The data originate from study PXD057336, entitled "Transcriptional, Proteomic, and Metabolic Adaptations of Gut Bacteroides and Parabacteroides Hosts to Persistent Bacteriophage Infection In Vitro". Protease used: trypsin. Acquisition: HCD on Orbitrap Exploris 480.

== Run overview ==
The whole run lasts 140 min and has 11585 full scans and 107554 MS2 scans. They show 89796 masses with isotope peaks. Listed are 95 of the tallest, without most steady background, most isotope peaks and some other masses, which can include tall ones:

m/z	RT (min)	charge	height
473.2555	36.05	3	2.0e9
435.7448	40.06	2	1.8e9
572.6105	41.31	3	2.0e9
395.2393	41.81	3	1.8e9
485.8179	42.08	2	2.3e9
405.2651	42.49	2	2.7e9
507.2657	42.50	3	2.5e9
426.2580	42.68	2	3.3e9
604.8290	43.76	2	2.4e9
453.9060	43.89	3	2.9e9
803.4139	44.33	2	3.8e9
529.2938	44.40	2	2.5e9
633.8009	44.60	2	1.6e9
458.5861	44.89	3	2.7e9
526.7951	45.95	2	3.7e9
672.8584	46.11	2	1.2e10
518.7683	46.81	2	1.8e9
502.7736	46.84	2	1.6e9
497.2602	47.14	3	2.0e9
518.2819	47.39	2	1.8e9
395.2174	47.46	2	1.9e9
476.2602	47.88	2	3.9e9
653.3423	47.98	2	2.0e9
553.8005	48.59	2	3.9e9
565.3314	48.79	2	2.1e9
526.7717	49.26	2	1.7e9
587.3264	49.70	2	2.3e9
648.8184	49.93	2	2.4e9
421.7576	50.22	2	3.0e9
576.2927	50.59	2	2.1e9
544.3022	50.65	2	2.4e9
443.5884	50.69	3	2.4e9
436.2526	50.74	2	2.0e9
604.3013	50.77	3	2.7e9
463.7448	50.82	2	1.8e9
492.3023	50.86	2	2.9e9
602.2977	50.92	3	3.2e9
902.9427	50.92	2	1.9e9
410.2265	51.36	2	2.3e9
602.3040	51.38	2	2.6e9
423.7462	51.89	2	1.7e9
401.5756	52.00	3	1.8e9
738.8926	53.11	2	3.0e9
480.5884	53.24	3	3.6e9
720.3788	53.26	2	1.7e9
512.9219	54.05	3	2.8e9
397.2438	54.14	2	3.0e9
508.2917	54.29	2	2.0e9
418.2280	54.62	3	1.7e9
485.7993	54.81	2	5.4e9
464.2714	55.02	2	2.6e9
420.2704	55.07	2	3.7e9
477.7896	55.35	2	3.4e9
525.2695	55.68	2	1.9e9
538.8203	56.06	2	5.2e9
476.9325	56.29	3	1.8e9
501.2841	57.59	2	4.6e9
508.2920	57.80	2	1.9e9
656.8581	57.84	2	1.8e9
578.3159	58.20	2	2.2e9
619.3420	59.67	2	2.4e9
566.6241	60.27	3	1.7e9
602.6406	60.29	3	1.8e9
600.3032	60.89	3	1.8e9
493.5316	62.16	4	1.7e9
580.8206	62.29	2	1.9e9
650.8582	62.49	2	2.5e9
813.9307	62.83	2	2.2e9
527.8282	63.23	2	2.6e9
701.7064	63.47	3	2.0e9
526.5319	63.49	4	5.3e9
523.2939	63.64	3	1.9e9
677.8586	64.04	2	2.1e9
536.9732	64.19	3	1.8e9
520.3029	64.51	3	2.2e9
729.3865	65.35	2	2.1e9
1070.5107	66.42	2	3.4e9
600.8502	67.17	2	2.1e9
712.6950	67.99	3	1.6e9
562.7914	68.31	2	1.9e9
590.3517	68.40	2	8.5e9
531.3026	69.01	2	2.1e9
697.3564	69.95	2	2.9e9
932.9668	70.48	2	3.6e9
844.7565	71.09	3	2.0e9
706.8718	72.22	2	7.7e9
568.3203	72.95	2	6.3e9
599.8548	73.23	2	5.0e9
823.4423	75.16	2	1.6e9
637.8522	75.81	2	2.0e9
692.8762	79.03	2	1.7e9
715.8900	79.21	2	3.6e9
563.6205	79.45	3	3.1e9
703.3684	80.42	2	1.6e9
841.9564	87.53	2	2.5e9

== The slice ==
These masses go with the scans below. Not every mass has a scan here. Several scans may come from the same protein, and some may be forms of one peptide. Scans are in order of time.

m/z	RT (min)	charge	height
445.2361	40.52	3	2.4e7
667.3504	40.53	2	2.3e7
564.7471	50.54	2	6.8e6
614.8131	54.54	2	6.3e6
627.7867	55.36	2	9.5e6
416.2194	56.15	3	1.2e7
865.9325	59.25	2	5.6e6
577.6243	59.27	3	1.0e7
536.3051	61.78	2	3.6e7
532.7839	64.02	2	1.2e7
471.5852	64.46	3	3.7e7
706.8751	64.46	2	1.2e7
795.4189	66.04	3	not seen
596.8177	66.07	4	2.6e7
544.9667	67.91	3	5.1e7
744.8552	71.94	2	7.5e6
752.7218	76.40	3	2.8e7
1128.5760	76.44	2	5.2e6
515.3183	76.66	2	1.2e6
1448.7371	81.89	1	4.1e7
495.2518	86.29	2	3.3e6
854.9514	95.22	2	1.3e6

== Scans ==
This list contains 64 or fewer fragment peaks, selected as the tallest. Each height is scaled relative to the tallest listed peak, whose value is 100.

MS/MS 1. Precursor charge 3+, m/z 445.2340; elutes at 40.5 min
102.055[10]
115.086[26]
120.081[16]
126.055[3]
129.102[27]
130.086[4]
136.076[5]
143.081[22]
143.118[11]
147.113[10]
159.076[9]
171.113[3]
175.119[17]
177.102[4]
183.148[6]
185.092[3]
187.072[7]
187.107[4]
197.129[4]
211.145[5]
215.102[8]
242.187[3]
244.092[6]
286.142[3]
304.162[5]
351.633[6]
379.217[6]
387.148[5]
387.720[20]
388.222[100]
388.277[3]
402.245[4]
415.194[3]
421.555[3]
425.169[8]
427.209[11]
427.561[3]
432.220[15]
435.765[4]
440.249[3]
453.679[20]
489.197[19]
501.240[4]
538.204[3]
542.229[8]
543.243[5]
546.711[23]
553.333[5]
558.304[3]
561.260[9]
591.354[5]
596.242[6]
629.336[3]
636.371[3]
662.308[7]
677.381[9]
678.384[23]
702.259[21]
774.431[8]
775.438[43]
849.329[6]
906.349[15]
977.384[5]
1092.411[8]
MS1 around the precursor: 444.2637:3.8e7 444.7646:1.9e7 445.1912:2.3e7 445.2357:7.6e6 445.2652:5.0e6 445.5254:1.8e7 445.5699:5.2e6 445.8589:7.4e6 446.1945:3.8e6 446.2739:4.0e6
First choice: ESLKLTTEQER (fairly confident)
Protein: M3 family peptidase (DWZ32_02465, A0AB37MGM9, Bacteroides intestinalis)
Matched peaks:
ion	m/z
a1	102.055
y1	175.119
y2	304.162
y3-NH3	415.194
y3	432.220
b4-H2O	440.249
b5-H2O	553.333
y4	561.260
y5	662.308
Another precursor seems to contribute: AAVDAGFC(+57.02)DHDR [z=3] - b2 143.081, y4 542.229, y5 702.259, y6 849.329, y7 906.349, y8 977.384, y9 1092.411

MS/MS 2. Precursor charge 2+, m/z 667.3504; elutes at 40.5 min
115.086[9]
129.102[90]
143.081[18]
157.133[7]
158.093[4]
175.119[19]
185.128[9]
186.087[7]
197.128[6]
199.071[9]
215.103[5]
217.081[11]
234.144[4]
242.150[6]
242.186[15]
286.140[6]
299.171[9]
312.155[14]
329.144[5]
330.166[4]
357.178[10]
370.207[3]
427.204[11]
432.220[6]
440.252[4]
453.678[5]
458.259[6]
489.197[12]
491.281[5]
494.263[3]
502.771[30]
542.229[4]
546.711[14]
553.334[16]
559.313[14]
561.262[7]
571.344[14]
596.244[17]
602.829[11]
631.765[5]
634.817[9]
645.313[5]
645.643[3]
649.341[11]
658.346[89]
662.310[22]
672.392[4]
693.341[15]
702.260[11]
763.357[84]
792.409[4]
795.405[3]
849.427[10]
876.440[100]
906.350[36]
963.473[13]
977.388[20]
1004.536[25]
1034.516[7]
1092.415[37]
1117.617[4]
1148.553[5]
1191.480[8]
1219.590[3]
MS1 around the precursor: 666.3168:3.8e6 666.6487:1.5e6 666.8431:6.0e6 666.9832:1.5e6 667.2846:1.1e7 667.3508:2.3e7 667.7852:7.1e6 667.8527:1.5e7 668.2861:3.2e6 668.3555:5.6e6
Same neutral mass as scan 1, in a different charge state and at about the same time. Recurring here: that scan's y1, y3, y4 and y5.
First choice: ESLKLTTEQER (confident)
Protein: M3 family peptidase (DWZ32_02465, A0AB37MGM9, Bacteroides intestinalis)
Matched peaks:
ion	m/z
y1-NH3	158.093
y1	175.119
b2-H2O	199.071
b2	217.081
internal-LK	242.186
b3-H2O	312.155
b3	330.166
y3	432.220
b4-H2O	440.252
b4	458.259
y8-NH3++	494.263
y8++	502.771
b5-H2O	553.334
y9++	559.313
y4	561.262
b5	571.344
y10++	602.829
parent-H2O++	658.346
y5	662.310
b6	672.392
y6	763.357
y7	876.440
y8	1004.536
y9	1117.617
Another precursor seems to contribute: IANANGVSDGSISK [z=2] - b2 185.128, y2 234.144, b3 299.171, b4 370.207, y5 491.281, y7 693.341, y8 792.409, y9 849.427, y10 963.473, y11 1034.516, y12 1148.553, y13 1219.590

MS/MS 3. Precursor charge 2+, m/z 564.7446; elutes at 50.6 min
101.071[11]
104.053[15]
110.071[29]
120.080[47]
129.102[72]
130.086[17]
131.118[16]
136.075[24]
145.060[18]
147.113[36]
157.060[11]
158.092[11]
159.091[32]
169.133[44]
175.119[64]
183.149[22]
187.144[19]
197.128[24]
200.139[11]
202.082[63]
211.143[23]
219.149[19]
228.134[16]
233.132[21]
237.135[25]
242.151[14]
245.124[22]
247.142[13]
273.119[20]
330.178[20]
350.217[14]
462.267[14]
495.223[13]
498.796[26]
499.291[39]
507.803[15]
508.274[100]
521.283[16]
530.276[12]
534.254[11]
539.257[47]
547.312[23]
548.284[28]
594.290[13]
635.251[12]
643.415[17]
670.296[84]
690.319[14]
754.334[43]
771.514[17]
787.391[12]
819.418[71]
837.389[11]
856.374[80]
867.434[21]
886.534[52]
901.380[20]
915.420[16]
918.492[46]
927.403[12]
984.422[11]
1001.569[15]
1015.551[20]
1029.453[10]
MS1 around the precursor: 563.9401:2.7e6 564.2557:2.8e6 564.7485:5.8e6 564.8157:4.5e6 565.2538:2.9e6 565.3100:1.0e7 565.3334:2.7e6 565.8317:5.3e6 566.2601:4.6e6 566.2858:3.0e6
First choice: SGGAWMSNYR (confident)
Protein: M3 family peptidase (DWZ32_02465, A0AB37MGM9, Bacteroides intestinalis)
Matched peaks:
ion	m/z
Imm-M	104.053
Imm-Y	136.075
b2	145.060
y1-NH3	158.092
Imm-W	159.091
y1	175.119
b3	202.082
a4	245.124
b4	273.119
y4	539.257
y5	670.296
y6	856.374
y7	927.403

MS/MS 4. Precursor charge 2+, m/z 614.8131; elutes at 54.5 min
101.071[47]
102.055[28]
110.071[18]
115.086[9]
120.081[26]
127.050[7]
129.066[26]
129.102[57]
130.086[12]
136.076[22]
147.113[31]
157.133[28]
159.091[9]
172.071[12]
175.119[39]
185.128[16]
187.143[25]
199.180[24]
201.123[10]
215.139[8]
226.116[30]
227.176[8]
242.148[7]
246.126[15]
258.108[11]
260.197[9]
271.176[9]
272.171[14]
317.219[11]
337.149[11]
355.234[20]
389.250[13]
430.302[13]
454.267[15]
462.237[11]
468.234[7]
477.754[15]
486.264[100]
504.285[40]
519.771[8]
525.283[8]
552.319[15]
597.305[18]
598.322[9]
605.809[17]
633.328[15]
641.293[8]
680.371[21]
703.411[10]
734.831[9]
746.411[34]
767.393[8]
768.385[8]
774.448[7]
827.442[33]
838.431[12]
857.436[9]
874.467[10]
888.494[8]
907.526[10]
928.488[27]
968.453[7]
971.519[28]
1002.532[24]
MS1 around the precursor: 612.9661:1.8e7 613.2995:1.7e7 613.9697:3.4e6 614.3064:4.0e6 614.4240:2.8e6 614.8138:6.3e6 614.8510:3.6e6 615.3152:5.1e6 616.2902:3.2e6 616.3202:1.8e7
First choice: GAEPQLEPM(+15.99)LK (confident)
Protein: M3 family peptidase (DWZ32_02465, A0AB37MGM9, Bacteroides intestinalis)
Matched peaks:
ion	m/z
a2	101.071
Imm-E	102.055
b2	129.066
y1-H2O	129.102
y1-NH3	130.086
y1	147.113
b3	258.108
y2	260.197
b4-H2O	337.149
y8-CH4SO++	454.267
y8-NH3++	477.754
y8++	486.264
y4	504.285
parent-H2O++	605.809
y5	633.328
y6	746.411
y7-NH3	857.436
y7	874.467
y8-CH4SO	907.526
y8	971.519
Another precursor seems to contribute: GNQTFQYTIR [z=2] - b2 172.071, y1 175.119, y3 389.250, y5 680.371, y6 827.442, y7 928.488

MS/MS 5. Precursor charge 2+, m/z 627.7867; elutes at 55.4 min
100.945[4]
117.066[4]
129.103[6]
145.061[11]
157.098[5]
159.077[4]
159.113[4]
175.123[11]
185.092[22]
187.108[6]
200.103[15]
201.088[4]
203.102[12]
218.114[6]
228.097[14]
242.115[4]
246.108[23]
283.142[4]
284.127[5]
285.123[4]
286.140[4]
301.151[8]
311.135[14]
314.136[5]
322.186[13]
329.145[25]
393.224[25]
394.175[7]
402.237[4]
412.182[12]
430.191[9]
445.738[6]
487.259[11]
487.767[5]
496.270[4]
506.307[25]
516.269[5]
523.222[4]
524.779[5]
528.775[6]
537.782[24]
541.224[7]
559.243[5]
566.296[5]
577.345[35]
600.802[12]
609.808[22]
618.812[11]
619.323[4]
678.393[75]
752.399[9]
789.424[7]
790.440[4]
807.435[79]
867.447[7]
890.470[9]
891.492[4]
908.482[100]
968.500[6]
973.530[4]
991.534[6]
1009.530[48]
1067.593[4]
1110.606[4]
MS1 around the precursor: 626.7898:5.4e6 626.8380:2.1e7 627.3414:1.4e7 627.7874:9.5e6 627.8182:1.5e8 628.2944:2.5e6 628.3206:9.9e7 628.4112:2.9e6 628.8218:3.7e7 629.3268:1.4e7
First choice: GNSEDPMTLYK (tentative)
Protein: M3 family peptidase (DWZ32_02465, A0AB37MGM9, Bacteroides intestinalis), if the peptide is right
Matched peaks:
ion	m/z
y1-H2O	129.103
y4-H2O	506.307
y6	752.399
Another precursor seems to contribute: SGTTTETALAFR [z=2] - b2 145.061, b3 246.108, y2 322.186, y3 393.224, y5 577.345, y6 678.393, y7 807.435, y8 908.482, y9 1009.530

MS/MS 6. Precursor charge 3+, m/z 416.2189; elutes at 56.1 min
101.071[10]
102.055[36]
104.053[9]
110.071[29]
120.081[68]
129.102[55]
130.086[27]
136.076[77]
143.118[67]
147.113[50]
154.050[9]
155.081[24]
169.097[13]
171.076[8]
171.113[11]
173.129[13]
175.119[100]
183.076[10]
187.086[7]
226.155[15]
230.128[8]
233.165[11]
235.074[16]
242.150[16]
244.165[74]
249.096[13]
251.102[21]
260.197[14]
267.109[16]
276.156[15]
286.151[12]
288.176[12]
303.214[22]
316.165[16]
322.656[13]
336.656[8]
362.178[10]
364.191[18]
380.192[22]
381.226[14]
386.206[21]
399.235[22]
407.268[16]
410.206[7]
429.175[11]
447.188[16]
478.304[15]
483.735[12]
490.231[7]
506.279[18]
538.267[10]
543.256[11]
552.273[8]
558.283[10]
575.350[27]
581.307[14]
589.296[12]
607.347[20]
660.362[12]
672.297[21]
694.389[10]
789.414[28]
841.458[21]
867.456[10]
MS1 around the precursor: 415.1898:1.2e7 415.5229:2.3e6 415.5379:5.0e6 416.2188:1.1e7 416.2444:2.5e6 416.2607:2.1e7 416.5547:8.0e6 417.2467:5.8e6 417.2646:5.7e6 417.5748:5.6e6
First choice: LEHYEPAFLK (confident)
Protein: M3 family peptidase (DWZ32_02465, A0AB37MGM9, Bacteroides intestinalis)
Matched peaks:
ion	m/z
Imm-E	102.055
Imm-H	110.071
Imm-F	120.081
y1-H2O	129.102
y1-NH3	130.086
Imm-Y	136.076
y1	147.113
y2	260.197
y5++	288.176
internal-PAF	316.165
b5++	336.656
b3-H2O	362.178
b3	380.192
y3	407.268
y4	478.304
b4	543.256
y9-H2O++	558.283
y5	575.350
b5	672.297
y7	867.456

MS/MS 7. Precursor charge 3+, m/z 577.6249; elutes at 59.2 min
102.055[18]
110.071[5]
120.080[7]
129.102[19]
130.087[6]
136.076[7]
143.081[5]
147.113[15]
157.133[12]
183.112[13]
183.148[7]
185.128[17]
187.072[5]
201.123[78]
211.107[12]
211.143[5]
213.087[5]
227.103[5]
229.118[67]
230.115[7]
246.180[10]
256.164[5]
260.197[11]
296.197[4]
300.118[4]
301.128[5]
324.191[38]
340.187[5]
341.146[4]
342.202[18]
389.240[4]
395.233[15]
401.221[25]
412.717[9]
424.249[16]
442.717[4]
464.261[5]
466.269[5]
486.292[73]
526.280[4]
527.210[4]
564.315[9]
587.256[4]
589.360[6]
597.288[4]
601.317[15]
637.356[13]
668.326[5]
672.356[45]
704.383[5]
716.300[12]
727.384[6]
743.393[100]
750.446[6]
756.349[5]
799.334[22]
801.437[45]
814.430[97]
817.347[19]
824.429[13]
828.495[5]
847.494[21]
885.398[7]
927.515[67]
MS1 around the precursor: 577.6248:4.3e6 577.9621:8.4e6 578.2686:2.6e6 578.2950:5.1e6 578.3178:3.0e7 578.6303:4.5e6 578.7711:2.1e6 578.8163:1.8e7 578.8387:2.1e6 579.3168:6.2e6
First choice: HYQTGETIPDSLIEK (confident)
Protein: M3 family peptidase (DWZ32_02465, A0AB37MGM9, Bacteroides intestinalis)
Matched peaks:
ion	m/z
Imm-E	102.055
Imm-H	110.071
y1-H2O	129.102
y1-NH3	130.087
Imm-Y	136.076
y1	147.113
b2	301.128
y3	389.240
y7++	401.221
b5	587.256
y5	589.360
y11++	601.317
y6	704.383
b6	716.300
b7-H2O	799.334
y7	801.437
b7	817.347
Another precursor seems to contribute: EVLAAADPELK [z=2] - b2 229.118, y2 260.197, b3 342.202, y4 486.292, y6 672.356, y7 743.393, y8 814.430, y9 927.515

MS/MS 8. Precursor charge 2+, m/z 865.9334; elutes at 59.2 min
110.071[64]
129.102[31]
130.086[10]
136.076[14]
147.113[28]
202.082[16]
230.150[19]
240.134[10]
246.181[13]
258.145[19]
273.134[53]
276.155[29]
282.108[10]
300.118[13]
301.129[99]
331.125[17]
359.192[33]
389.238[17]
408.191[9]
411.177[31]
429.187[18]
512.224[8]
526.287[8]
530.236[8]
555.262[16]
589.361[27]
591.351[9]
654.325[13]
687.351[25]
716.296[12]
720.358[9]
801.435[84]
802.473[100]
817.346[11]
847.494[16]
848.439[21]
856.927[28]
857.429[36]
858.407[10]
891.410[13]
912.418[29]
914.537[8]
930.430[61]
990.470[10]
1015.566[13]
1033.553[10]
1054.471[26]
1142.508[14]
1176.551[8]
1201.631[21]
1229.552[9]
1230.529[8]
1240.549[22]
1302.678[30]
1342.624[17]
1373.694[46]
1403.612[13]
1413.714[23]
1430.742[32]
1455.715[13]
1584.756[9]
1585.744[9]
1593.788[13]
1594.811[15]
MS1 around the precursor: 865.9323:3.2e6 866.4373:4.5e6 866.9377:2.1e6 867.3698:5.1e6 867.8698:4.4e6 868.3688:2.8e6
The same neutral mass as scan 7, at another charge and at about the same time. The peaks in common include scan 7's b2, b6, b7, y1, y3, y5 and y7.
First choice: HYQTGETIPDSLIEK (confident)
Protein: M3 family peptidase (DWZ32_02465, A0AB37MGM9, Bacteroides intestinalis)
Matched peaks:
ion	m/z
Imm-H	110.071
y1-H2O	129.102
y1-NH3	130.086
Imm-Y	136.076
y1	147.113
y2-H2O	258.145
a2	273.134
y2	276.155
internal-PDS-H2O	282.108
internal-PDS	300.118
b2	301.129
y3	389.238
b3-H2O	411.177
b3	429.187
b4-H2O	512.224
internal-PDSLI	526.287
b4	530.236
y5	589.361
y6-NH3	687.351
b6	716.296
y7	801.435
b7	817.346
parent-H2O++	856.927
parent-H2O++ 13C	857.429
b8-H2O	912.418
b8	930.430
y9	1015.566
b10	1142.508
y11	1201.631
b11	1229.552
y12	1302.678
b12	1342.624
y13-NH3	1413.714
y13	1430.742
b13	1455.715
b14	1584.756
y14	1593.788

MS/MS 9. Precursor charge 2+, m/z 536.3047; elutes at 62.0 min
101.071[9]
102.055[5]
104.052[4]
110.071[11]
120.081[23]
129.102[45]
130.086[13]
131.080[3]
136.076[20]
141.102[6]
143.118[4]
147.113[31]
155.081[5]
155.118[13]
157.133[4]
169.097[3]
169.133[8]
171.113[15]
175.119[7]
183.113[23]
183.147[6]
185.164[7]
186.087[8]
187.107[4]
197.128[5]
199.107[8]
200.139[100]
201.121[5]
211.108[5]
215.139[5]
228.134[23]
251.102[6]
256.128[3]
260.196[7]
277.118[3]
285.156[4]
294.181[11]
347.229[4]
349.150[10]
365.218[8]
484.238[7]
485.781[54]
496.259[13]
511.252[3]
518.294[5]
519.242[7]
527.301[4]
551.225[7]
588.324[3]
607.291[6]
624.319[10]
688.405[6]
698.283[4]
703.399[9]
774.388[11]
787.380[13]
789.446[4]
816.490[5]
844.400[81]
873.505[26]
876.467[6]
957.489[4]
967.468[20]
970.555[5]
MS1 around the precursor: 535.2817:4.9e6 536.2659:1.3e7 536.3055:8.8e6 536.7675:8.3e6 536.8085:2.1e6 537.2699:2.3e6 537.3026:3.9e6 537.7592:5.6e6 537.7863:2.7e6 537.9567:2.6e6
First choice: TPGLNELSIK (confident)
Protein: M3 family peptidase (DWZ32_02465, A0AB37MGM9, Bacteroides intestinalis)
Matched peaks:
ion	m/z
Imm-E	102.055
y1-H2O	129.102
y1-NH3	130.086
y1	147.113
a2	171.113
b2	199.107
a3	228.134
b3	256.128
y2	260.196
y3	347.229
y9++	485.781
internal-PGLNE	511.252
parent-H2O++	527.301
y6	703.399
y8	873.505
y9	970.555
Another precursor seems to contribute: NLGYQMAFK [z=2] - b3 285.156, y2 294.181, y3 365.218, y4 496.259, y5 624.319, y6 787.380, y7 844.400, y8 957.489

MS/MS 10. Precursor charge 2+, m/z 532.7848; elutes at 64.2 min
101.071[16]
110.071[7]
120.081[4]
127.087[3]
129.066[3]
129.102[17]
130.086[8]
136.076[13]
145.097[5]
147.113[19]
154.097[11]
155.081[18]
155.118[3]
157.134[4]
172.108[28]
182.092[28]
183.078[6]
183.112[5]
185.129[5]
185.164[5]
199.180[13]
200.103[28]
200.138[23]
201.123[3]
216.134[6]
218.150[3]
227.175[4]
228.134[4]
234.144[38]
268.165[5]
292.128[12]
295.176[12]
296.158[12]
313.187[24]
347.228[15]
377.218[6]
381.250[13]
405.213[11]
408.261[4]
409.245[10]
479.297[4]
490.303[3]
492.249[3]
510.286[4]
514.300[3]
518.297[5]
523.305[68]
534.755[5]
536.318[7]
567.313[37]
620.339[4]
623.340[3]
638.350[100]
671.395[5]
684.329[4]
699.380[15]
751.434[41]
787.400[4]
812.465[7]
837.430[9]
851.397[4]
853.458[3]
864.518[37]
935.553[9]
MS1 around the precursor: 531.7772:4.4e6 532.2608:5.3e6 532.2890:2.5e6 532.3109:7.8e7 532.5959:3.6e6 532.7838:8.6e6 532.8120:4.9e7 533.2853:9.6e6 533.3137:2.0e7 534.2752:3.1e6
First choice: NLDVLAYEK (fairly confident)
Protein: M3 family peptidase (DWZ32_02465, A0AB37MGM9, Bacteroides intestinalis)
Matched peaks:
ion	m/z
y1-H2O	129.102
y1-NH3	130.086
Imm-Y	136.076
y1	147.113
a2	200.138
b2	228.134
y4-H2O	492.249
y5	623.340
y7	837.430
Another precursor seems to contribute: QALIAGYLSK [z=2] - b2 200.103, y2 234.144, b3 313.187, y3 347.228, y5 567.313, y6 638.350, y7 751.434, y8 864.518, y9 935.553

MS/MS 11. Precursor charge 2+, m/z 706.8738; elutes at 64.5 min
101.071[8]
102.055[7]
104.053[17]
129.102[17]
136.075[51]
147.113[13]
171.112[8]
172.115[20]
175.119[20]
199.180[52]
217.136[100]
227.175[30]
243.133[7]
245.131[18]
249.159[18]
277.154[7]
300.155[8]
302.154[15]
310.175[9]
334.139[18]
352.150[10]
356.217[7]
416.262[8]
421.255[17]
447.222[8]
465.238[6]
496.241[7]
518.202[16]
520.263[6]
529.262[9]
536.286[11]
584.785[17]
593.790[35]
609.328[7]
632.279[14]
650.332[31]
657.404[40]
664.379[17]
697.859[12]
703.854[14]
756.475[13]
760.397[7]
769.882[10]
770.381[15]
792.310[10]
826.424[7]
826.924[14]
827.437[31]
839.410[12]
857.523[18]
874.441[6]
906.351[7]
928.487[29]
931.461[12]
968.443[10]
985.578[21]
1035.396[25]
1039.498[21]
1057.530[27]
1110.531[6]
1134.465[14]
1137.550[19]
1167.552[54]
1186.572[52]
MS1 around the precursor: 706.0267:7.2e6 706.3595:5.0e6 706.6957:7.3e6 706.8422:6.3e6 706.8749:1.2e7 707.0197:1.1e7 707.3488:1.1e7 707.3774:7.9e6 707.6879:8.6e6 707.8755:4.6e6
First choice: LLEETYKDFVR (confident)
Protein: M3 family peptidase (DWZ32_02465, A0AB37MGM9, Bacteroides intestinalis)
Matched peaks:
ion	m/z
Imm-E	102.055
Imm-Y	136.075
y1	175.119
a2	199.180
b2	227.175
b3	356.217
y3	421.255
y8-H2O++	520.263
y4	536.286
y9-H2O++	584.785
y9++	593.790
y10++	650.332
y5	664.379
y6	827.437
y7	928.487
y8	1057.530
y9	1186.572
Another precursor seems to contribute: RC(+57.02)ESVC(+57.02)NEVQTVGALGAIR [z=3] - y4 416.262, b5 632.279, y7 657.404, y8 756.475, b6 792.310, y9 857.523, b7 906.351, y10 985.578, b8 1035.396, b9 1134.465

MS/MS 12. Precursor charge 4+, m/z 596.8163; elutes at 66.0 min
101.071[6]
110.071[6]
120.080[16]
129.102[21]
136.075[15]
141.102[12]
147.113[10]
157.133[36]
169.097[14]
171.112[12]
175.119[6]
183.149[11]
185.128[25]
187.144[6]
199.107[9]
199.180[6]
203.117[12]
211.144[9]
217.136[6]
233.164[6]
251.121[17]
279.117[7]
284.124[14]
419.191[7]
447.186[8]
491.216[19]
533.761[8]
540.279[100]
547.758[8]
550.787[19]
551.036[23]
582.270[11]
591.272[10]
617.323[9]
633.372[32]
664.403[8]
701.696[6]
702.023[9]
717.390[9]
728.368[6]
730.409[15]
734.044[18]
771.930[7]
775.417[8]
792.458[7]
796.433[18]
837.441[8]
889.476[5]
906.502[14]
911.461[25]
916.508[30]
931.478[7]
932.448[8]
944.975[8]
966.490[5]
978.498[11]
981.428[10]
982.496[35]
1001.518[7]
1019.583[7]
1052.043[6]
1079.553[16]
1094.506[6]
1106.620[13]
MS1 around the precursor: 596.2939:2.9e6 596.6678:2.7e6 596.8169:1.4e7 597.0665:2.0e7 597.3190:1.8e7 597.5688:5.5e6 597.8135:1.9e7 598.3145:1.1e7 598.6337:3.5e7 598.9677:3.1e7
First choice: IAPTLSEHSDNISLNQELFKK (confident)
Protein: M3 family peptidase (DWZ32_02465, A0AB37MGM9, Bacteroides intestinalis)
Matched peaks:
ion	m/z
Imm-Q	101.071
Imm-H	110.071
Imm-F	120.080
y1-H2O	129.102
y1	147.113
a2	157.133
b2	185.128
y19++++	550.787
y19++++ 13C	551.036
y5	664.403
y18+++	701.696
y19+++	734.044
y6	792.458
y7-NH3	889.476
y7	906.502
y16++	944.975
y17++	1001.518
y8	1019.583
y18++	1052.043
y9	1106.620

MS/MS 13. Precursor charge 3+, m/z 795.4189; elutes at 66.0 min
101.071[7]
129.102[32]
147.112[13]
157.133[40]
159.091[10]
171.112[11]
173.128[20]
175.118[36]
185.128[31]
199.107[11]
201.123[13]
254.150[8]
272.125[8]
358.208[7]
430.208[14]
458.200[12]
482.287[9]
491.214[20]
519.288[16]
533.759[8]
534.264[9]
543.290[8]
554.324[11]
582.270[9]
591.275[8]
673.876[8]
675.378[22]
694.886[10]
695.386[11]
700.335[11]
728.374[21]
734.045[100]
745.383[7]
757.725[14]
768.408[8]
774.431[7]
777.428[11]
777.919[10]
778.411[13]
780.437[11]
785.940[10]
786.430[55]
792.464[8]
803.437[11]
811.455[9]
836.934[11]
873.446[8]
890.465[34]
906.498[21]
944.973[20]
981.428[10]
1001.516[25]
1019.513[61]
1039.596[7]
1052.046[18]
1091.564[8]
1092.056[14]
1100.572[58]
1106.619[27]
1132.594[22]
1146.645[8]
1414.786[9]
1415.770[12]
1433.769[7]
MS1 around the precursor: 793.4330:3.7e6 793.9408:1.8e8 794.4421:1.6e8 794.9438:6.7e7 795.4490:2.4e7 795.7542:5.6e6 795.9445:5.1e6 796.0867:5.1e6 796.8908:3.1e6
Same neutral mass as scan 12, in a different charge state and at about the same time. Recurring here: that scan's y1, y6, y7, y9, y16++, y17++, y18++ and y19+++.
First choice: IAPTLSEHSDNISLNQELFKK (confident)
Protein: M3 family peptidase (DWZ32_02465, A0AB37MGM9, Bacteroides intestinalis)
Matched peaks:
ion	m/z
Imm-Q	101.071
y1-H2O	129.102
y1	147.112
a2	157.133
b2	185.128
y19+++	734.045
y20+++	757.725
y13++	768.408
y6	792.464
y14++	836.934
y7	906.498
y16++	944.973
y17++	1001.516
y18++	1052.046
y19-H2O++	1091.564
y19-NH3++	1092.056
y19++	1100.572
y9	1106.619
Another precursor seems to contribute: VGDWIESQGVSGTVR [z=2] - y1 175.118, b3 272.125, b4 458.200, y5 519.288, y7 675.378, y8 803.437, y9 890.465, y10 1019.513, y11 1132.594

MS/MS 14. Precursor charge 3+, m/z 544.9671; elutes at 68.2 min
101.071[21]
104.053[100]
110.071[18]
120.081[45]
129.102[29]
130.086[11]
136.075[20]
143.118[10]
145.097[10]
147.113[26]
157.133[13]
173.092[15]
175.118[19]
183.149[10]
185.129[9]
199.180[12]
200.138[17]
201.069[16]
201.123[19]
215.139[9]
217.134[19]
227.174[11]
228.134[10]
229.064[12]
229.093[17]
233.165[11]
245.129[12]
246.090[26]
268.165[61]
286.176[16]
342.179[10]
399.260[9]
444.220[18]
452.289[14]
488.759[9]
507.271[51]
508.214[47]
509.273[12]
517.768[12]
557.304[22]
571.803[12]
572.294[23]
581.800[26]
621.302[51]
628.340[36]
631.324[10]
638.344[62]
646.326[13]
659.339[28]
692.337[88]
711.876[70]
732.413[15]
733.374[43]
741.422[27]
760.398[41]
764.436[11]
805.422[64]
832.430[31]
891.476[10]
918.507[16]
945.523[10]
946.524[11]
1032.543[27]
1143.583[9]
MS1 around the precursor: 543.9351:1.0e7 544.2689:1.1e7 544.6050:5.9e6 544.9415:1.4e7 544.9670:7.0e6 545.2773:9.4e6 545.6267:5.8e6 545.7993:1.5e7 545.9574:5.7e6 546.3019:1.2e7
First choice: LPFLQYSENRPLR (confident)
Protein: M3 family peptidase (DWZ32_02465, A0AB37MGM9, Bacteroides intestinalis)
Matched peaks:
ion	m/z
Imm-Q	101.071
Imm-F	120.081
Imm-Y	136.075
y1	175.118
a2	183.149
y12+++	507.271
y8++	517.768
y9++	581.800
y10++	638.344
y11++	711.876
y12++	760.398
b7-NH3	832.430
Another precursor seems to contribute: ATILALGEM(+15.99)R [z=2] - b2 173.092, b3 286.176, b4 399.260, y4 508.214, y5 621.302, y6 692.337, y7 805.422, y8 918.507

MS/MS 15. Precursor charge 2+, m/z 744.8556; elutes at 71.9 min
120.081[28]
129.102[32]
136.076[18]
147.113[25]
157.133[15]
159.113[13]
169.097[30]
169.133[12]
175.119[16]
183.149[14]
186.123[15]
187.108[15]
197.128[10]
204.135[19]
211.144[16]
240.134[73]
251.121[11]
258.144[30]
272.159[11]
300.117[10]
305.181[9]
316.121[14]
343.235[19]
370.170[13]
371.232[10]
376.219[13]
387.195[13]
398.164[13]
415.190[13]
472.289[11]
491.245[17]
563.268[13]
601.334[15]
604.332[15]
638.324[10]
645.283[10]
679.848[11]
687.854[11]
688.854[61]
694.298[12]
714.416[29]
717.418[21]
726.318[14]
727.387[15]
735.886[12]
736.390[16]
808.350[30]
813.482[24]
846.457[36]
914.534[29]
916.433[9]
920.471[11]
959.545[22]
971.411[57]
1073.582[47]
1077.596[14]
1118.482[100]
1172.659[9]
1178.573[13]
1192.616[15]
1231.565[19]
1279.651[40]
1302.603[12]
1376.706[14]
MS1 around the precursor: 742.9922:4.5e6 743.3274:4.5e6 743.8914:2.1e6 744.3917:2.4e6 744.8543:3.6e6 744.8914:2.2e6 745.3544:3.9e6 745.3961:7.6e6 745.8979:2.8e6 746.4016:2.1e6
First choice: VSAIFYNMTDAEK (confident)
Protein: M3 family peptidase (DWZ32_02465, A0AB37MGM9, Bacteroides intestinalis)
Matched peaks:
ion	m/z
Imm-F	120.081
y1-H2O	129.102
Imm-Y	136.076
y1	147.113
a2	159.113
b2-H2O	169.097
b2	187.108
b3-H2O	240.134
b3	258.144
internal-SAI	272.159
a4	343.235
b4	371.232
y5	563.268
y7	808.350
y8	971.411
y9	1118.482
y10	1231.565
y11	1302.603
Another precursor seems to contribute: GSGNVNLELLDATGK [z=2] - y2 204.135, y3 305.181, y4 376.219, b5 415.190, y5 491.245, y6 604.332, y7 717.418, y8 846.457, y9 959.545, y10 1073.582

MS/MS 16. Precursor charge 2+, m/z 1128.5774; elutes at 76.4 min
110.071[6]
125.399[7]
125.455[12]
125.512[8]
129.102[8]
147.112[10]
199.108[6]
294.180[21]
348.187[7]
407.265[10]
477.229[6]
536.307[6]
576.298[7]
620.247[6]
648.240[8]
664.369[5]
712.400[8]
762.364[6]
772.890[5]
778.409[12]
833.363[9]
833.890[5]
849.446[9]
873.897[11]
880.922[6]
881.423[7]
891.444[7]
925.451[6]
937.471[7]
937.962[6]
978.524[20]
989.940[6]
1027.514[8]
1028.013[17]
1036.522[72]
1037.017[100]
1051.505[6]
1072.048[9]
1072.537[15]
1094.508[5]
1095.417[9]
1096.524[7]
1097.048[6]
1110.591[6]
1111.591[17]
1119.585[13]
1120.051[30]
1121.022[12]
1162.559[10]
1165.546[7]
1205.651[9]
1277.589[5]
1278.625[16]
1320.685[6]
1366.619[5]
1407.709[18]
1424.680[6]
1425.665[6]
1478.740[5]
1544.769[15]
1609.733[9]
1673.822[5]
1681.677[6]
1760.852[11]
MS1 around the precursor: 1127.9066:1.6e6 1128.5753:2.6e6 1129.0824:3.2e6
Against scan 13, this peptide measures about 128.09 Da lighter. Recurring here: scan 13's y1. Moved by the same mass, divided by the ion's charge: scan 13's y6 to 664.369 (y5 here), y7 to 778.409 (y6 here), y9 to 978.524 (y8 here), y14++ to 772.890 (y13++ here), y16++ to 880.922 (y15++ here).
First choice: IAPTLSEHSDNISLNQELFK (confident)
Protein: M3 family peptidase (DWZ32_02465, A0AB37MGM9, Bacteroides intestinalis)
Matched peaks:
ion	m/z
Imm-H	110.071
y1-H2O	129.102
y1	147.112
internal-PT	199.108
y2	294.180
y3	407.265
y4	536.307
y5	664.369
y13++	772.890
y6	778.409
b8	849.446
y15++	880.922
y15++ 13C	881.423
b17++	925.451
y16++	937.471
y8	978.524
y18-H2O++	1027.514
y18-NH3++	1028.013
y18++	1036.522
y18++ 13C	1037.017
b10	1051.505
y19++	1072.048
parent-H2O++	1119.585
b11	1165.546
y10	1205.651
b12	1278.625
y11	1320.685
y12	1407.709
b14	1478.740
y13	1544.769
y14	1673.822
y15	1760.852

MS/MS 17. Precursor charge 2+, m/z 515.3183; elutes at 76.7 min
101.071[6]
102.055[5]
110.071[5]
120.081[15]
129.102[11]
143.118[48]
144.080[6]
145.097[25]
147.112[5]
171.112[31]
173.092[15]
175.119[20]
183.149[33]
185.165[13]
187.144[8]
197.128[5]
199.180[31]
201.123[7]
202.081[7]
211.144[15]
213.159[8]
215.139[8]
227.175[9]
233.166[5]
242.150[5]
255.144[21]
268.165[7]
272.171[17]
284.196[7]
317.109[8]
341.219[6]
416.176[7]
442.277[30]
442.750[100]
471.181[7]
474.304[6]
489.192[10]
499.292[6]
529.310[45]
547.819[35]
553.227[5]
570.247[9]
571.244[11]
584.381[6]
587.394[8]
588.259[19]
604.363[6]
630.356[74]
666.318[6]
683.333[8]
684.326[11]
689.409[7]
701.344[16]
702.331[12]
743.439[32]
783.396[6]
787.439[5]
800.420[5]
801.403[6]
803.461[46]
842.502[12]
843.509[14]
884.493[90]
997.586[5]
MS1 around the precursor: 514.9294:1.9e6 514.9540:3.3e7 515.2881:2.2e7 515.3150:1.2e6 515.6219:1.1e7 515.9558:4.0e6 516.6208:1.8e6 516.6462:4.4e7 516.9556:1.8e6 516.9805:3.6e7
First choice: IITDIVSLR (fairly confident)
Protein: M3 family peptidase (DWZ32_02465, A0AB37MGM9, Bacteroides intestinalis)
Matched peaks:
ion	m/z
y1	175.119
a2	199.180
b2	227.175
y4	474.304
y7	803.461
Another precursor seems to contribute: TANSDVIVITSGIPR [z=3] - b2 173.092, y2 272.171, y4 442.277, b5 489.192, y5 529.310, b6 588.259, y6 630.356, b7 701.344, y7 743.439, y8 842.502

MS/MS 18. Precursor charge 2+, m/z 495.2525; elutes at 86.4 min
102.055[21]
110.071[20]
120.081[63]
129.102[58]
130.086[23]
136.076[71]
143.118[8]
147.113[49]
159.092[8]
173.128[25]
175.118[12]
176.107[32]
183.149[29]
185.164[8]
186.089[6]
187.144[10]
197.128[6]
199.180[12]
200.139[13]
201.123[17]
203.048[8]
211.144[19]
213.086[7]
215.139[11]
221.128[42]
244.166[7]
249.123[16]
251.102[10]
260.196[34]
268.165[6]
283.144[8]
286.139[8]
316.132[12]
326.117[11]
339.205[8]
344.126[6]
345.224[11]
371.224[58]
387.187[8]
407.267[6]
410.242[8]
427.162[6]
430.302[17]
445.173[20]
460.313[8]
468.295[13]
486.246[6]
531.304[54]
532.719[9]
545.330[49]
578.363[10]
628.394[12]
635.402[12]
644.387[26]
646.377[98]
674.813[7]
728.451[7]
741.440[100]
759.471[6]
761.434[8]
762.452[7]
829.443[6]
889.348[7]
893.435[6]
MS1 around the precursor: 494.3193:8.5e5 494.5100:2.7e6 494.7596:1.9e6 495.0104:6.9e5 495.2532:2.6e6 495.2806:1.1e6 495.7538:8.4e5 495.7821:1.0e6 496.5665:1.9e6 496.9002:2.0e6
First choice: unidentified

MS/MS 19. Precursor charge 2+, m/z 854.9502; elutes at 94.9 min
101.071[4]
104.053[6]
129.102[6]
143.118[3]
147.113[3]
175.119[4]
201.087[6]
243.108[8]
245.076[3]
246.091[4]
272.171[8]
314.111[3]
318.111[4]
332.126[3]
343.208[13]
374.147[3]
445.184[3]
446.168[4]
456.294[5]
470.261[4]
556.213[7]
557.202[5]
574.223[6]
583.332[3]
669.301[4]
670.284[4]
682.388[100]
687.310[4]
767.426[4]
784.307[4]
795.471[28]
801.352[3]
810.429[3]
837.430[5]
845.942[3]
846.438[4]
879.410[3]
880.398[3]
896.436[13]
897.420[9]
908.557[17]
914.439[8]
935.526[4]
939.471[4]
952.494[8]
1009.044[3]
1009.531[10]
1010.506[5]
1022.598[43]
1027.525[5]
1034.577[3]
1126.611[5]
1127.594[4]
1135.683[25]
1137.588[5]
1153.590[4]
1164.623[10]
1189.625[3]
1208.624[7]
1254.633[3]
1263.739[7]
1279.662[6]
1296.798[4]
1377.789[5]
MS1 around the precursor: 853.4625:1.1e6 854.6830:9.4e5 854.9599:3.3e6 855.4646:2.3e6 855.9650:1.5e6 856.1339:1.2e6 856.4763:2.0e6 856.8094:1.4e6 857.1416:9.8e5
First choice: EAMNQLNLIPEIAPR (fairly confident)
Protein: M3 family peptidase (DWZ32_02465, A0AB37MGM9, Bacteroides intestinalis)
Matched peaks:
ion	m/z
Imm-Q	101.071
Imm-M	104.053
y1	175.119
b2	201.087
internal-NQ	243.108
internal-MN	246.091
y2	272.171
b3-H2O	314.111
b3	332.126
y3	343.208
internal-MNQ	374.147
internal-AMNQ	445.184
b4	446.168
y4	456.294
b5-H2O	556.213
b5-NH3	557.202
b5	574.223
b6-H2O	669.301
b6-NH3	670.284
y6	682.388
b6	687.310
y7	795.471
b7	801.352
parent-H2O++	845.942
parent-NH3++	846.438
b8-H2O	896.436
b8-NH3	897.420
y8	908.557
b8	914.439
b9-NH3	1010.506
y9	1022.598
b9	1027.525
y10	1135.683
y11	1263.739
y12	1377.789

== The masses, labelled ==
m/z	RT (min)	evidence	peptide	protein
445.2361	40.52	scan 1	ESLKLTTEQER	M3 family peptidase (A0AB37MGM9)
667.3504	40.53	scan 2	ESLKLTTEQER	M3 family peptidase (A0AB37MGM9)
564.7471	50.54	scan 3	SGGAWMSNYR	M3 family peptidase (A0AB37MGM9)
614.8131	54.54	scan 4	GAEPQLEPM(+15.99)LK	M3 family peptidase (A0AB37MGM9)
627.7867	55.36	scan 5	GNSEDPMTLYK (uncertain)	M3 family peptidase (A0AB37MGM9), if the peptide is right
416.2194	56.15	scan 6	LEHYEPAFLK	M3 family peptidase (A0AB37MGM9)
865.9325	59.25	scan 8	HYQTGETIPDSLIEK	M3 family peptidase (A0AB37MGM9)
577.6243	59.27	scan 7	HYQTGETIPDSLIEK	M3 family peptidase (A0AB37MGM9)
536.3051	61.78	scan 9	TPGLNELSIK	M3 family peptidase (A0AB37MGM9)
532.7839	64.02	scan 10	NLDVLAYEK	M3 family peptidase (A0AB37MGM9)
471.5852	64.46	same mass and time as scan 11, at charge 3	LLEETYKDFVR	M3 family peptidase (A0AB37MGM9)
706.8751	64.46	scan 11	LLEETYKDFVR	M3 family peptidase (A0AB37MGM9)
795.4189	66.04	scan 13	IAPTLSEHSDNISLNQELFKK	M3 family peptidase (A0AB37MGM9)
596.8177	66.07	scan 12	IAPTLSEHSDNISLNQELFKK	M3 family peptidase (A0AB37MGM9)
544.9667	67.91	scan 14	LPFLQYSENRPLR	M3 family peptidase (A0AB37MGM9)
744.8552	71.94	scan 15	VSAIFYNMTDAEK	M3 family peptidase (A0AB37MGM9)
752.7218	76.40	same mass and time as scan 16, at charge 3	IAPTLSEHSDNISLNQELFK	M3 family peptidase (A0AB37MGM9)
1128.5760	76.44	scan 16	IAPTLSEHSDNISLNQELFK	M3 family peptidase (A0AB37MGM9)
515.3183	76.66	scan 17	IITDIVSLR	M3 family peptidase (A0AB37MGM9)
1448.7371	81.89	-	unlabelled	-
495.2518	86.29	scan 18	unlabelled	-
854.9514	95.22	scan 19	EAMNQLNLIPEIAPR	M3 family peptidase (A0AB37MGM9)

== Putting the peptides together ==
- Scans 1, 2, 3, 4, 6, 7, 8, 9, 10, 11, 12, 13, 14, 15, 16, 17 and 19: 14 peptides of M3 family peptidase (DWZ32_02465, A0AB37MGM9, Bacteroides intestinalis). These scans cover residues 45-54, 92-135, 144-165, 247-259, 281-289, 441-450, 538-552, 586-609 and 679-689 of its 694 residues. Scan 5 may belong here too.